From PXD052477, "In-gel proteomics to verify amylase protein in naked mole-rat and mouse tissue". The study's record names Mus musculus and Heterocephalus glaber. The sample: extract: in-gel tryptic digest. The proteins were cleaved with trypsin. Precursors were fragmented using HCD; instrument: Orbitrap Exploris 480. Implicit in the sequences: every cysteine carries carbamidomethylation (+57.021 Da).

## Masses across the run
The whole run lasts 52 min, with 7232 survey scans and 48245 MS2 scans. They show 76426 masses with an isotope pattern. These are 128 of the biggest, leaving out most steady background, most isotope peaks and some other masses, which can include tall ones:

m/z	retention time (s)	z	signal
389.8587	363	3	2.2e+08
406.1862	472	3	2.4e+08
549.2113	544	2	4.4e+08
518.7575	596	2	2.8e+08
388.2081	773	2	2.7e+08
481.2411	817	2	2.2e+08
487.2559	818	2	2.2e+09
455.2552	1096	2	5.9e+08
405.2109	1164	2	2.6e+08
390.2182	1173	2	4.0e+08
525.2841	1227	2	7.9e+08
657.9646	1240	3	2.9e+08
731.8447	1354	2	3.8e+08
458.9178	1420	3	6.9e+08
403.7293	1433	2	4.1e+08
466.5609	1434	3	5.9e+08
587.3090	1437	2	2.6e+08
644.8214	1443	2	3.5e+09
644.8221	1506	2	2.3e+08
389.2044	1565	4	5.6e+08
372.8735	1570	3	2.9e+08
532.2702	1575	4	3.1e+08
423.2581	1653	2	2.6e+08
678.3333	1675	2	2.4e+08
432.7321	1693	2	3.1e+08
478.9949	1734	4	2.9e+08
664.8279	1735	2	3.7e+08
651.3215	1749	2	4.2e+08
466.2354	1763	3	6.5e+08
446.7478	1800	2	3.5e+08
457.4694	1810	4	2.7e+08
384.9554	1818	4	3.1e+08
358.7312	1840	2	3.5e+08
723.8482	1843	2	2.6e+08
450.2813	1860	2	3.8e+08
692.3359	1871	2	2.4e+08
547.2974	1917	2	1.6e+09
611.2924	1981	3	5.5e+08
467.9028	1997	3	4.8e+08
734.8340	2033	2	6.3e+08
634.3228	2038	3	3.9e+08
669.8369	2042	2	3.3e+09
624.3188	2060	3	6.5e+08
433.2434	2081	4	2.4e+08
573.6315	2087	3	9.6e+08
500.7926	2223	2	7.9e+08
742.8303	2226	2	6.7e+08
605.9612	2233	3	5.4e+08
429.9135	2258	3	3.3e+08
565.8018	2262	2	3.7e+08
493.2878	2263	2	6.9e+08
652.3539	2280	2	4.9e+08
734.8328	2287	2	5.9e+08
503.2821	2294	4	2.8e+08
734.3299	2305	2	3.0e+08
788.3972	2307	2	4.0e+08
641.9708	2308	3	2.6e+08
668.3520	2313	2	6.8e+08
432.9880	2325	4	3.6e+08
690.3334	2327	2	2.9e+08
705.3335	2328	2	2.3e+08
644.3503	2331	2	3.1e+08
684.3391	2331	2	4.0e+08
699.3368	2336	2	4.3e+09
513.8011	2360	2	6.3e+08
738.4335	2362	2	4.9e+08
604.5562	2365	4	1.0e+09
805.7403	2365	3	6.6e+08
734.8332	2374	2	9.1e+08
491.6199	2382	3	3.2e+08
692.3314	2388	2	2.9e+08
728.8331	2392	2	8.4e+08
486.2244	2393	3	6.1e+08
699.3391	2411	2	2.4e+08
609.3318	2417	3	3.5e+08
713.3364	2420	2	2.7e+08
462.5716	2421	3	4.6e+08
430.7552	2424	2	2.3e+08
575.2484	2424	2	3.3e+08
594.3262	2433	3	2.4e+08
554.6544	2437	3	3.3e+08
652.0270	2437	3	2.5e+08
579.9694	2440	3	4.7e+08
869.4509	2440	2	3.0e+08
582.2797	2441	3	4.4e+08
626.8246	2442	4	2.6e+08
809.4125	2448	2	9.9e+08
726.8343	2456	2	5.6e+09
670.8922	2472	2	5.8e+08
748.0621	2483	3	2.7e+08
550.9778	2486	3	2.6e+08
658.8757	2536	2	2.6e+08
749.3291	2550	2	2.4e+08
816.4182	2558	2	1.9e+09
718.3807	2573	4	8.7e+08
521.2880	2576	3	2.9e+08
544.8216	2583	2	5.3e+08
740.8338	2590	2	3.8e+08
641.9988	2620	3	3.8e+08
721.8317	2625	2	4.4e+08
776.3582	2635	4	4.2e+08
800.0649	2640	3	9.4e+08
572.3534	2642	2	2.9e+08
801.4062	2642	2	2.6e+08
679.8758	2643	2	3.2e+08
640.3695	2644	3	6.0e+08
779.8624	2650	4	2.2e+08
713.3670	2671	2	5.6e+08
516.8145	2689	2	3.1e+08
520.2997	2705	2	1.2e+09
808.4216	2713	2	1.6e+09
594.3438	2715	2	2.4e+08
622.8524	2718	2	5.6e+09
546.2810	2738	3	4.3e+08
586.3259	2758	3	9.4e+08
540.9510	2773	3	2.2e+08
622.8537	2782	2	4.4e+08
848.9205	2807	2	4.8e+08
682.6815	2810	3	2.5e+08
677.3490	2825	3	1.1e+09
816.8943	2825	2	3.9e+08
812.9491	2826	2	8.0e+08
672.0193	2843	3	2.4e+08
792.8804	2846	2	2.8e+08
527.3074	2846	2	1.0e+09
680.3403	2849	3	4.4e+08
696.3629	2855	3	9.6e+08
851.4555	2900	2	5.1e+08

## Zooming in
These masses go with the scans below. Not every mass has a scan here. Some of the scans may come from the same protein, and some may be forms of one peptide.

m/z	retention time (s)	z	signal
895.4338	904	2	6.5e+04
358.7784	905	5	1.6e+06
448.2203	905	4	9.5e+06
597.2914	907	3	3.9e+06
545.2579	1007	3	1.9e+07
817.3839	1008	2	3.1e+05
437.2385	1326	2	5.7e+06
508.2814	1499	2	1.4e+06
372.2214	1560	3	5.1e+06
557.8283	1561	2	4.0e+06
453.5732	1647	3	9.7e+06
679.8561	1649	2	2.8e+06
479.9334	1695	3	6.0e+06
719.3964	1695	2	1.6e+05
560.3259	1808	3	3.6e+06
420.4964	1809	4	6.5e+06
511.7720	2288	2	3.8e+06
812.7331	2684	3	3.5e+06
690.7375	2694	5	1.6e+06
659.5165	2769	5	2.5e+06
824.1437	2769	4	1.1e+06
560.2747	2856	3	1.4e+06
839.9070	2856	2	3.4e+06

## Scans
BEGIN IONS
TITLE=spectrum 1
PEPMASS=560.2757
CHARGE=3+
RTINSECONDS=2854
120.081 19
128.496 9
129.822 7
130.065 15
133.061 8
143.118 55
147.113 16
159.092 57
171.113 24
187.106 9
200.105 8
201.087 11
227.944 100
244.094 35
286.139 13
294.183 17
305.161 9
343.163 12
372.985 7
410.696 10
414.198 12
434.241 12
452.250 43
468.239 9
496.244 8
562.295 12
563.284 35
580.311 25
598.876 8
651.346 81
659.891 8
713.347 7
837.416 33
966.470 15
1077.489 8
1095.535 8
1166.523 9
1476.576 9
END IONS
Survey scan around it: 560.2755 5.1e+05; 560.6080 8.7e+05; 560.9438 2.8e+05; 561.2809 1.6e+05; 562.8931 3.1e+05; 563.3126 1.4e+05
Peaks accounted for: {"147.113": "y1", "294.183": "y2", "452.250": "y4", "580.311": "y5", "651.346": "y6", "837.416": "y7", "966.470": "y8", "171.113": "b2", "286.139": "b3", "414.198": "b4", "713.347": "b7", "434.241": "y4-H2O", "562.295": "y5-H2O", "563.284": "y5-NH3", "1077.489": "y9-H2O", "496.244": "b5-NH3", "143.118": "a2", "200.105": "internal AQ", "201.087": "internal AE", "244.094": "internal DQ", "343.163": "internal DQV", "120.081": "imm(F)", "159.092": "imm(W)"}
Match: GLDQVAEEWAQGTFK
Confidence: 0.99
From: Argininosuccinate lyase (ASL, A0A0N8ESY0, Heterocephalus glaber)

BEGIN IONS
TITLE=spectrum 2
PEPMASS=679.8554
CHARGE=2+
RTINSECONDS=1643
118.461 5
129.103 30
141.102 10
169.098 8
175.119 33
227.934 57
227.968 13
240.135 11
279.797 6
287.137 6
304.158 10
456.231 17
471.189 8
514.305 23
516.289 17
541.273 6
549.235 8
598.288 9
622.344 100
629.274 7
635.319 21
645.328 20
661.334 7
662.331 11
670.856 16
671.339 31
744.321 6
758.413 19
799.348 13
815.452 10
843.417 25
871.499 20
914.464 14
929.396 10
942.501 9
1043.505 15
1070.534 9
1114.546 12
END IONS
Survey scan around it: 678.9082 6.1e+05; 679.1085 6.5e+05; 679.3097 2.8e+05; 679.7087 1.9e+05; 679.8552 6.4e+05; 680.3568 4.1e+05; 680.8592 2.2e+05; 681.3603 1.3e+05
Peaks accounted for: {"175.119": "y1", "516.289": "y4", "645.328": "y5", "758.413": "y6", "871.499": "y7", "514.305": "y8(2+)", "622.344": "y10(2+)", "843.417": "b7", "942.501": "b8", "1070.534": "b9", "471.189": "b4-NH3", "670.856": "parent-H2O(2+)", "671.339": "parent-NH3(2+)"}
Match: DSERLLEVQNR
Confidence: 0.99
From: Argininosuccinate lyase (ASL, A0A0N8ESY0, Heterocephalus glaber)

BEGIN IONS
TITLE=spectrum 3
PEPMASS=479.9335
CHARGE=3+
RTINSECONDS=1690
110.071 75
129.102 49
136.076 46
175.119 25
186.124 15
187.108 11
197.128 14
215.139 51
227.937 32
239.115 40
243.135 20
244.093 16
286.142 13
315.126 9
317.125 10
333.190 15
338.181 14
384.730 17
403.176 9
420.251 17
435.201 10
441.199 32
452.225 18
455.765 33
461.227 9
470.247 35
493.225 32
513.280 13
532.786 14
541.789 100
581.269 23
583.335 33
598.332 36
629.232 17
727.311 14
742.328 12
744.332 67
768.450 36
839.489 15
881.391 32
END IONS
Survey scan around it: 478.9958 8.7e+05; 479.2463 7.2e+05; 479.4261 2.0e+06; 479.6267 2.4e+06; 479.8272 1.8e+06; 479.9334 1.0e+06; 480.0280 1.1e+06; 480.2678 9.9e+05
Peaks accounted for: {"175.119": "y1", "333.190": "y3", "470.247": "y4", "583.335": "y5", "768.450": "y7", "384.730": "y7(2+)", "839.489": "y8", "420.251": "y8(2+)", "455.765": "y9(2+)", "513.280": "y10(2+)", "541.789": "y11(2+)", "598.332": "y12(2+)", "243.135": "b2", "532.786": "y11-H2O(2+)", "215.139": "a2", "186.124": "internal GK", "239.115": "internal HT", "244.093": "internal GDA", "286.142": "internal IGD", "110.071": "imm(H)"}
Match: ELIGDAAGKLHTGR
Confidence: 0.99
From: Argininosuccinate lyase (ASL, A0A0N8ESY0, Heterocephalus glaber)

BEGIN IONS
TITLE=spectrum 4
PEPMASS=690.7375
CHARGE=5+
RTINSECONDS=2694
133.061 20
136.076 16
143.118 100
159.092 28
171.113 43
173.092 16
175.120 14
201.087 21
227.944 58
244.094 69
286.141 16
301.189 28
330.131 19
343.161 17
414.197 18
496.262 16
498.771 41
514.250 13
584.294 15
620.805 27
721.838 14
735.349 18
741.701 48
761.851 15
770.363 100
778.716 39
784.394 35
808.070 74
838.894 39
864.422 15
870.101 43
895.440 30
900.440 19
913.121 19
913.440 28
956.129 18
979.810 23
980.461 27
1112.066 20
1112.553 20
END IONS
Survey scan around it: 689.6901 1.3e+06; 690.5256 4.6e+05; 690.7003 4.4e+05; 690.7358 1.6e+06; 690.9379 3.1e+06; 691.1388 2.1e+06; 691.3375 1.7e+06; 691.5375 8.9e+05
Against scan 1, this peptide measures about 1770.85 Da heavier. Recurring here: that scan's b2, b3 and b4.
Peaks accounted for: {"175.120": "y1", "498.771": "y8(2+)", "620.805": "y10(2+)", "721.838": "y12(2+)", "770.363": "y13(2+)", "838.894": "y14(2+)", "895.440": "y15(2+)", "1112.066": "y19(2+)", "741.701": "y19(3+)", "784.394": "y20(3+)", "808.070": "y21(3+)", "870.101": "y22(3+)", "913.121": "y23(3+)", "956.129": "y24(3+)", "979.810": "y25(3+)", "171.113": "b2", "286.141": "b3", "414.197": "b4", "584.294": "b6", "761.851": "y13-NH3(2+)", "143.118": "a2", "173.092": "internal TA", "201.087": "internal AE", "244.094": "internal DQ", "330.131": "internal AEE", "343.161": "internal DQV", "159.092": "imm(W)"}
Match: GLDQVAEEWAQGTFKLHPSDEDIHTANERR
Confidence: 0.99
From: Argininosuccinate lyase (ASL, A0A0N8ESY0, Heterocephalus glaber)

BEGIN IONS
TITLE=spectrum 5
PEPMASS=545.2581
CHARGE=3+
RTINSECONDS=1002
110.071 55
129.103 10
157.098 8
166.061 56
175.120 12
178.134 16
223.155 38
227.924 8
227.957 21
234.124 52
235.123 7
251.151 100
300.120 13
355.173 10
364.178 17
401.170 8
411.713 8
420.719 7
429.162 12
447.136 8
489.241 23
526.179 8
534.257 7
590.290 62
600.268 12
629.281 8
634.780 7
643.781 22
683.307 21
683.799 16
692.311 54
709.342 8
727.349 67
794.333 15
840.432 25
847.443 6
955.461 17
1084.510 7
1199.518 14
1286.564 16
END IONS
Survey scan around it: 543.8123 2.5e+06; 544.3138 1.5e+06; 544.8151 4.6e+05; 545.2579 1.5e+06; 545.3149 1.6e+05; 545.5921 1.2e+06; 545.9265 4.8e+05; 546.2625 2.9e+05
Peaks accounted for: {"175.120": "y1", "489.241": "y4", "590.290": "y5", "727.349": "y6", "364.178": "y6(2+)", "840.432": "y7", "420.719": "y7(2+)", "955.461": "y8", "1084.510": "y9", "1199.518": "y10", "600.268": "y10(2+)", "1286.564": "y11", "643.781": "y11(2+)", "692.311": "y12(2+)", "251.151": "b2", "794.333": "b7", "709.342": "y6-H2O", "355.173": "y6-H2O(2+)", "411.713": "y7-H2O(2+)", "634.780": "y11-H2O(2+)", "683.307": "y12-H2O(2+)", "683.799": "y12-NH3(2+)", "223.155": "a2", "300.120": "internal PSD", "429.162": "internal PSDE", "447.136": "internal SDED", "110.071": "imm(H)"}
Match: LHPSDEDIHTANER
Confidence: 0.99
From: Argininosuccinate lyase (ASL, A0A0N8ESY0, Heterocephalus glaber)

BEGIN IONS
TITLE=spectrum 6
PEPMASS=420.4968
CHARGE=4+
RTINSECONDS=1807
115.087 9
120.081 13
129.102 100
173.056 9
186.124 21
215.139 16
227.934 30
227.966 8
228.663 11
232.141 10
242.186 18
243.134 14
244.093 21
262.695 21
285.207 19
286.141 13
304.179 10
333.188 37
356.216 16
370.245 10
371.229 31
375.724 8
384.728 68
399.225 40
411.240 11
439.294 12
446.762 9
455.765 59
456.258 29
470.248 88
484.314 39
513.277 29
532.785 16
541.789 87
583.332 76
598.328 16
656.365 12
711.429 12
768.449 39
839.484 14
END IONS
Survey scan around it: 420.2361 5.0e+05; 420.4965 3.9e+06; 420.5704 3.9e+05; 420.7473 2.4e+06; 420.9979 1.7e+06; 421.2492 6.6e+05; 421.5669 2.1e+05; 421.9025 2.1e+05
Against scan 3, the neutral mass is about 241.18 Da heavier. The peaks in common include scan 3's y5, y7, y7(2+), y8, y9(2+), y10(2+), y11(2+) and y12(2+). Shifted by that mass: scan 3's b2 to 484.314 (b4 here).
Peaks accounted for: {"232.141": "y2", "333.188": "y3", "470.248": "y4", "583.332": "y5", "711.429": "y6", "356.216": "y6(2+)", "768.449": "y7", "384.728": "y7(2+)", "839.484": "y8", "455.765": "y9(2+)", "304.179": "y9(3+)", "513.277": "y10(2+)", "541.789": "y11(2+)", "598.328": "y12(2+)", "399.225": "y12(3+)", "242.186": "b2", "371.229": "b3", "484.314": "b4", "375.724": "y7-H2O(2+)", "411.240": "y8-H2O(2+)", "446.762": "y9-H2O(2+)", "532.785": "y11-H2O(2+)", "173.056": "internal GD", "186.124": "internal GK", "215.139": "internal EL-CO", "243.134": "internal EL", "244.093": "internal GDA", "286.141": "internal IGD", "370.245": "internal AGKL"}
Match: LKELIGDAAGKLHTGR
Confidence: 0.99
From: Argininosuccinate lyase (ASL, A0A0N8ESY0, Heterocephalus glaber)

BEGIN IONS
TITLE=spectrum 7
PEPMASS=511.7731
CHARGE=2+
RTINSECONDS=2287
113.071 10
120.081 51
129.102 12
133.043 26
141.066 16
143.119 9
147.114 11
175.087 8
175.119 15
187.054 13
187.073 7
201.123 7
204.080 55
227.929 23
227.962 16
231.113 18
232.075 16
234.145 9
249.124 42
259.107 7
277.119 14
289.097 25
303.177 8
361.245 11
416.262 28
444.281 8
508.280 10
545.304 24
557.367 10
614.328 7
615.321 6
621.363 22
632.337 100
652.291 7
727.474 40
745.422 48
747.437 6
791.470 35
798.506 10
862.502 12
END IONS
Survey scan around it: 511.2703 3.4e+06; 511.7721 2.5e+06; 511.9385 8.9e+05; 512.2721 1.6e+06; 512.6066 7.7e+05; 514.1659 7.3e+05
Peaks accounted for: {"147.114": "y1", "361.245": "y3", "508.280": "y4", "621.363": "y5", "791.470": "y7", "862.502": "y8", "232.075": "b2", "289.097": "b3", "129.102": "y1-H2O", "444.281": "y4-CH4SO", "557.367": "y5-CH4SO", "727.474": "y7-CH4SO", "798.506": "y8-CH4SO", "133.043": "a1", "204.080": "a2"}
Match: CAGLLM(+15.99)TLK
Confidence: 0.99
From: Argininosuccinate lyase (ASL, A0A0N8ESY0, Heterocephalus glaber)

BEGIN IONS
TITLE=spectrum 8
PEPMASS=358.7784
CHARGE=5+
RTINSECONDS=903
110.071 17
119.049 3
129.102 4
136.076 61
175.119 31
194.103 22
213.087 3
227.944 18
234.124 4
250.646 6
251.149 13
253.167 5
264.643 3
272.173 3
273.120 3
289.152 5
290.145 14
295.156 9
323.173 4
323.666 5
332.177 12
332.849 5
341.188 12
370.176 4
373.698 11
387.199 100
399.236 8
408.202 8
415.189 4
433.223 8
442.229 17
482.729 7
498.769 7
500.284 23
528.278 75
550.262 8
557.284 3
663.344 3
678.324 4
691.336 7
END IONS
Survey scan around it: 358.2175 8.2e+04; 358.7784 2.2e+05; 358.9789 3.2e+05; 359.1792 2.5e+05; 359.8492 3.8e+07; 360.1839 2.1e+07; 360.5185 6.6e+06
Relative to scan 5, this peptide measures about 156.10 Da heavier. Shared peaks include scan 5's b2 and y1. Shifted by that mass, divided by the ion's charge: scan 5's y6(2+) to 442.229 (y7(2+) here), y7(2+) to 498.769 (y8(2+) here), y10(2+) to 678.324 (y11(2+) here).
Peaks accounted for: {"175.119": "y1", "323.173": "y5(2+)", "373.698": "y6(2+)", "442.229": "y7(2+)", "295.156": "y7(3+)", "498.769": "y8(2+)", "332.849": "y8(3+)", "678.324": "y11(2+)", "251.149": "b2", "550.262": "b5", "557.284": "y4-NH3", "433.223": "y7-H2O(2+)", "110.071": "imm(H)"}
Match: LHPSDEDIHTANERR
Confidence: 0.99
From: Argininosuccinate lyase (ASL, A0A0N8ESY0, Heterocephalus glaber)

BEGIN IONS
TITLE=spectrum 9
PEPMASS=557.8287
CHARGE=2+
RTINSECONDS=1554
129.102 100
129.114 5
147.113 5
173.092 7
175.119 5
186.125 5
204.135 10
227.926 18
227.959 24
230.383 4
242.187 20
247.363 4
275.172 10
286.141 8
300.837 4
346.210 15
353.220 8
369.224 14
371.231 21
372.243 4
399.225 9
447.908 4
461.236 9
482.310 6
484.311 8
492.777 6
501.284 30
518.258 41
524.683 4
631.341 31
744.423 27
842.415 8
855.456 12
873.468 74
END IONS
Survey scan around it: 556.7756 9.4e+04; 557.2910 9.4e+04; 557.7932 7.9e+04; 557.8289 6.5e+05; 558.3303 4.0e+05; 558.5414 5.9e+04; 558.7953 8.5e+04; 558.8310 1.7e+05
Against scan 6, this peptide measures about 564.32 Da lighter. Shared peaks include that scan's b2, b3 and b4. Shifted by that mass: that scan's y6 to 147.113 (y1 here), y7 to 204.135 (y2 here), y8 to 275.172 (y3 here).
Peaks accounted for: {"147.113": "y1", "204.135": "y2", "275.172": "y3", "346.210": "y4", "461.236": "y5", "518.258": "y6", "631.341": "y7", "744.423": "y8", "873.468": "y9", "501.284": "y10(2+)", "242.187": "b2", "371.231": "b3", "484.311": "b4", "129.102": "y1-H2O", "186.125": "y2-H2O", "855.456": "y9-H2O", "492.777": "y10-NH3(2+)", "353.220": "b3-H2O", "286.141": "internal IGD", "399.225": "internal LIGD"}
Match: LKELIGDAAGK
Confidence: 0.99
From: Argininosuccinate lyase (ASL, A0A0N8ESY0, Heterocephalus glaber)

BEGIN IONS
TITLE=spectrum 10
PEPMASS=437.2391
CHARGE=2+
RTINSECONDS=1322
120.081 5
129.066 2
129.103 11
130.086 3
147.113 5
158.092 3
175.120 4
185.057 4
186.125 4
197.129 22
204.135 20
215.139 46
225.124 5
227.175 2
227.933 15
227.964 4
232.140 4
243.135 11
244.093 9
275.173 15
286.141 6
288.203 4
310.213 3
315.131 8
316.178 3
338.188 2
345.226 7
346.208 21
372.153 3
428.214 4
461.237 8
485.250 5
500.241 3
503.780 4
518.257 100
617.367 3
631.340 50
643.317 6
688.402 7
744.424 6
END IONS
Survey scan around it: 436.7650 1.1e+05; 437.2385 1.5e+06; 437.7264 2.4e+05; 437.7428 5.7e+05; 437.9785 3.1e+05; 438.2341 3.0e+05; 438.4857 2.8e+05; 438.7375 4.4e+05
Against scan 9, the neutral mass is about 241.18 Da lighter. Recurring here: that scan's y1, y2, y3, y4, y5, y6, y7 and y8. Moved by the same mass: scan 9's b4 to 243.135 (b2 here).
Peaks accounted for: {"147.113": "y1", "204.135": "y2", "275.173": "y3", "346.208": "y4", "461.237": "y5", "518.257": "y6", "631.340": "y7", "316.178": "y7(2+)", "744.424": "y8", "243.135": "b2", "129.103": "y1-H2O", "130.086": "y1-NH3", "186.125": "y2-H2O", "500.241": "y6-H2O", "225.124": "b2-H2O", "215.139": "a2", "129.066": "internal AG", "227.175": "internal LI", "244.093": "internal GDA", "286.141": "internal IGD", "315.131": "internal GDAA"}
Match: ELIGDAAGK
Confidence: 0.99
From: Argininosuccinate lyase (ASL, A0A0N8ESY0, Heterocephalus glaber)

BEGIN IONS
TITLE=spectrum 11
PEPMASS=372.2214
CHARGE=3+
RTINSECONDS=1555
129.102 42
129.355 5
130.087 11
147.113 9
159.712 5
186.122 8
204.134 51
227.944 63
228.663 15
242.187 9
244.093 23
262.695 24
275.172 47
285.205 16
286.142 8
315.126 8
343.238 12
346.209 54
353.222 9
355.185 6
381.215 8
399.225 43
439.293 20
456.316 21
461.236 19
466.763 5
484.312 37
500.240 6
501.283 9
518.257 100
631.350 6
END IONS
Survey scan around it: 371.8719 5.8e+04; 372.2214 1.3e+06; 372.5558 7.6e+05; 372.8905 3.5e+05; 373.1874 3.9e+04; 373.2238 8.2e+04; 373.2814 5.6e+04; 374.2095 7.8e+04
The same neutral mass as scan 9, in a different charge state and at about the same time. The peaks in common include that scan's b4, y1, y2, y3, y4, y5, y6 and y10(2+).
Peaks accounted for: {"147.113": "y1", "204.134": "y2", "275.172": "y3", "346.209": "y4", "461.236": "y5", "518.257": "y6", "501.283": "y10(2+)", "242.187": "b2", "484.312": "b4", "129.102": "y1-H2O", "130.087": "y1-NH3", "186.122": "y2-H2O", "500.240": "y6-H2O", "353.222": "b3-H2O", "343.238": "a3", "456.316": "a4", "244.093": "internal GDA", "286.142": "internal IGD", "399.225": "internal LIGD"}
Match: LKELIGDAAGK
Confidence: 0.99
From: Argininosuccinate lyase (ASL, A0A0N8ESY0, Heterocephalus glaber)

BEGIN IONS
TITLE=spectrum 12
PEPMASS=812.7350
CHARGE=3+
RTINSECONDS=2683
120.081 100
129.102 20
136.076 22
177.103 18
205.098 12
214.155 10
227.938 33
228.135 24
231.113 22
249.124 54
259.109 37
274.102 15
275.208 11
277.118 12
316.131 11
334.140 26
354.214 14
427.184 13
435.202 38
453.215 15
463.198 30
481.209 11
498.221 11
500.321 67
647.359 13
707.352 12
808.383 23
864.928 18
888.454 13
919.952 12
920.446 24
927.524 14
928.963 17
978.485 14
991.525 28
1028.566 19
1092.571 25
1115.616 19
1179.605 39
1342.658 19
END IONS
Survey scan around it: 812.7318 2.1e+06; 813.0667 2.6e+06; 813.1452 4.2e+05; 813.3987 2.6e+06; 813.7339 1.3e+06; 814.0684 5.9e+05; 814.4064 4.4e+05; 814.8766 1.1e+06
Peaks accounted for: {"275.208": "y2", "500.321": "y4", "647.359": "y5", "991.525": "y9", "1092.571": "y10", "1179.605": "y11", "1342.658": "y12", "707.352": "y13(2+)", "808.383": "y15(2+)", "864.928": "y16(2+)", "928.963": "y17(2+)", "978.485": "y18(2+)", "277.118": "b2", "334.140": "b3", "481.209": "b4", "129.102": "y1-H2O", "927.524": "y9-CH4SO", "919.952": "y17-H2O(2+)", "920.446": "y17-NH3(2+)", "259.109": "b2-H2O", "316.131": "b3-H2O", "463.198": "b4-H2O", "249.124": "a2", "453.215": "a4", "177.103": "internal FG-CO", "205.098": "internal FG", "228.135": "internal VQ", "274.102": "internal SDA", "354.214": "internal PQK", "120.081": "imm(F)", "136.076": "imm(Y)"}
Match: EFGFVQLSDAYSTGSSLM(+15.99)PQKK
Confidence: 0.99
From: Argininosuccinate lyase (ASL, A0A0N8ESY0, Heterocephalus glaber)

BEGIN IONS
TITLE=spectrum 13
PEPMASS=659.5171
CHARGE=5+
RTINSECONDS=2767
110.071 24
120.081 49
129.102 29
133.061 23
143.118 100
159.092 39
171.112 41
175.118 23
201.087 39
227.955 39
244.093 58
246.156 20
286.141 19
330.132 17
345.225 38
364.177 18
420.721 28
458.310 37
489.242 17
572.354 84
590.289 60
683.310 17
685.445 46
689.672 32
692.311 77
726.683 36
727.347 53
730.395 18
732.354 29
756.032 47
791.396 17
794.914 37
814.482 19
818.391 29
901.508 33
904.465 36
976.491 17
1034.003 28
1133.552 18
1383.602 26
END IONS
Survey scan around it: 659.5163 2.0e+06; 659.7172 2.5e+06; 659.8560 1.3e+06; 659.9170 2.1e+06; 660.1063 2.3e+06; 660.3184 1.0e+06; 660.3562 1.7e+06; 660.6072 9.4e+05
Against scan 4, this peptide measures about 156.10 Da lighter. Recurring here: that scan's b2, b3 and y1. Shifted by that mass, divided by the ion's charge: that scan's y8(2+) to 420.721 (y7(2+) here), y13(2+) to 692.311 (y12(2+) here), y19(2+) to 1034.003 (y18(2+) here), y19(3+) to 689.672 (y18(3+) here), y20(3+) to 732.354 (y19(3+) here).
Peaks accounted for: {"175.118": "y1", "489.242": "y4", "590.289": "y5", "727.347": "y6", "364.177": "y6(2+)", "420.721": "y7(2+)", "1383.602": "y12", "692.311": "y12(2+)", "1034.003": "y18(2+)", "689.672": "y18(3+)", "732.354": "y19(3+)", "1133.552": "y20(2+)", "756.032": "y20(3+)", "171.112": "b2", "286.141": "b3", "683.310": "y12-H2O(2+)", "143.118": "a2", "201.087": "internal AE", "244.093": "internal DQ", "330.132": "internal AEE", "110.071": "imm(H)", "120.081": "imm(F)", "159.092": "imm(W)"}
Match: GLDQVAEEWAQGTFKLHPSDEDIHTANER
Confidence: 0.90
From: Argininosuccinate lyase (ASL, A0A0N8ESY0, Heterocephalus glaber)
Further peaks fit a co-eluting peptide: KVLGDYDIKVEQAEFSELNLVAR (4+, m/z 659.86): y2 246.156, y3 345.225, y4 458.310, y5 572.354, b7 791.396, y7 814.482, y8 901.508

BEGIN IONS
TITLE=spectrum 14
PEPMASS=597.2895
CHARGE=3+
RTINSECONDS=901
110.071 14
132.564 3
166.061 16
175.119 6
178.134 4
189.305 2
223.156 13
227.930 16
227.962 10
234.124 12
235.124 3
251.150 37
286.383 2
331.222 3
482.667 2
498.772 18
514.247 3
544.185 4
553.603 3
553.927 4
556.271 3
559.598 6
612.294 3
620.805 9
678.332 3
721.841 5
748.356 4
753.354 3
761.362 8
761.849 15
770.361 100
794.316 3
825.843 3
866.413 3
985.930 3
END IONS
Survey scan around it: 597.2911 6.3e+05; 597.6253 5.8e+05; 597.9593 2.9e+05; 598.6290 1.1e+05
The same neutral mass as scan 8, at another charge and at about the same time. The peaks in common include that scan's b2, y1 and y8(2+).
Peaks accounted for: {"175.119": "y1", "331.222": "y2", "498.772": "y8(2+)", "620.805": "y10(2+)", "721.841": "y12(2+)", "770.361": "y13(2+)", "559.598": "y14(3+)", "251.150": "b2", "612.294": "y10-NH3(2+)", "761.362": "y13-H2O(2+)", "761.849": "y13-NH3(2+)", "223.156": "a2", "110.071": "imm(H)"}
Match: LHPSDEDIHTANERR
Confidence: 0.99
From: Argininosuccinate lyase (ASL, A0A0N8ESY0, Heterocephalus glaber)

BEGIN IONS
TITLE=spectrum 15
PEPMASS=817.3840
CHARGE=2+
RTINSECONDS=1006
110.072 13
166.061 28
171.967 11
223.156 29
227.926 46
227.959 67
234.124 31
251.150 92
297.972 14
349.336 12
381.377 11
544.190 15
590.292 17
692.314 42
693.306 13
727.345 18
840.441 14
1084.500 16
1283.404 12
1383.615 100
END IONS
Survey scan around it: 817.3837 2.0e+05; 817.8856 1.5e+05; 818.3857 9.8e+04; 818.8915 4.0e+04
Same neutral mass as scan 5, in a different charge state and at about the same time. Recurring here: scan 5's b2, y5, y6, y7, y9 and y12(2+).
Peaks accounted for: {"590.292": "y5", "727.345": "y6", "840.441": "y7", "1084.500": "y9", "1383.615": "y12", "692.314": "y12(2+)", "251.150": "b2", "223.156": "a2", "544.190": "internal PSDED", "110.072": "imm(H)"}
Match: LHPSDEDIHTANER
Confidence: 0.90
From: Argininosuccinate lyase (ASL, A0A0N8ESY0, Heterocephalus glaber)

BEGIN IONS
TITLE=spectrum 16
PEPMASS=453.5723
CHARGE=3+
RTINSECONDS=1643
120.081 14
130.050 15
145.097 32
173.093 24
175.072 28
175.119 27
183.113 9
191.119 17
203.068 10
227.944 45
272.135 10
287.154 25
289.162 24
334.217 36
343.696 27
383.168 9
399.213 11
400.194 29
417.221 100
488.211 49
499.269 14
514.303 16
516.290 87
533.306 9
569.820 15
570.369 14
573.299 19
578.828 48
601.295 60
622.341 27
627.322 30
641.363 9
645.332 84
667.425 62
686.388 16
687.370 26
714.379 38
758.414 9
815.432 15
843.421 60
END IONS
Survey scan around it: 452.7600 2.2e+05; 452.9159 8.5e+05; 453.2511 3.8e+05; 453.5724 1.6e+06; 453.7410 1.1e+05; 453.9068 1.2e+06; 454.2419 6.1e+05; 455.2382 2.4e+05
The same neutral mass as scan 2, in a different charge state and at about the same time. Shared peaks include scan 2's b7, y1, y4, y5, y6, y8(2+) and y10(2+).
Peaks accounted for: {"175.119": "y1", "289.162": "y2", "417.221": "y3", "516.290": "y4", "645.332": "y5", "758.414": "y6", "514.303": "y8(2+)", "578.828": "y9(2+)", "622.341": "y10(2+)", "203.068": "b2", "488.211": "b4", "601.295": "b5", "714.379": "b6", "843.421": "b7", "272.135": "y2-NH3", "399.213": "y3-H2O", "400.194": "y3-NH3", "627.322": "y5-H2O", "569.820": "y9-H2O(2+)", "175.072": "a2", "573.299": "a5", "686.388": "a6", "815.432": "a7"}
Match: DSERLLEVQNR
Confidence: 0.99
From: Argininosuccinate lyase (ASL, A0A0N8ESY0, Heterocephalus glaber)

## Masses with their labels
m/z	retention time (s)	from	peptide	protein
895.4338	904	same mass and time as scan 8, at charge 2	LHPSDEDIHTANERR	ASL
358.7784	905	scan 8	LHPSDEDIHTANERR	ASL
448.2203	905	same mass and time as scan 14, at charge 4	LHPSDEDIHTANERR	ASL
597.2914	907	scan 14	LHPSDEDIHTANERR	ASL
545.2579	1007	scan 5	LHPSDEDIHTANER	ASL
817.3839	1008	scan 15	LHPSDEDIHTANER	ASL
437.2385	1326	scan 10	ELIGDAAGK	ASL
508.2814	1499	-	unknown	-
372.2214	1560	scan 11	LKELIGDAAGK	ASL
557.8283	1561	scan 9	LKELIGDAAGK	ASL
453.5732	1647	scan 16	DSERLLEVQNR	ASL
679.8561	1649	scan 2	DSERLLEVQNR	ASL
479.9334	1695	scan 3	ELIGDAAGKLHTGR	ASL
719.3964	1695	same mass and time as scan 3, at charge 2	ELIGDAAGKLHTGR	ASL
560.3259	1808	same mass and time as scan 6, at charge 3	LKELIGDAAGKLHTGR	ASL
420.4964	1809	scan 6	LKELIGDAAGKLHTGR	ASL
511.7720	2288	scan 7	CAGLLM(+15.99)TLK	ASL
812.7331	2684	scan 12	EFGFVQLSDAYSTGSSLM(+15.99)PQKK	ASL
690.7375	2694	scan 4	GLDQVAEEWAQGTFKLHPSDEDIHTANERR	ASL
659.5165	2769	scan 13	GLDQVAEEWAQGTFKLHPSDEDIHTANER	ASL
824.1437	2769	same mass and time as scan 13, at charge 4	GLDQVAEEWAQGTFKLHPSDEDIHTANER	ASL
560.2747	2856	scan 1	GLDQVAEEWAQGTFK	ASL
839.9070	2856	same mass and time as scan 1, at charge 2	GLDQVAEEWAQGTFK	ASL

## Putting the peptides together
- Scans 1, 2, 3, 4, 5, 6, 7, 8, 9, 10, 11, 12, 13, 14, 15 and 16: 12 peptides of Argininosuccinate lyase (ASL, A0A0N8ESY0, Heterocephalus glaber). These scans cover residues 66-111, 183-193, 267-288 and 307-315 of its 472 residues.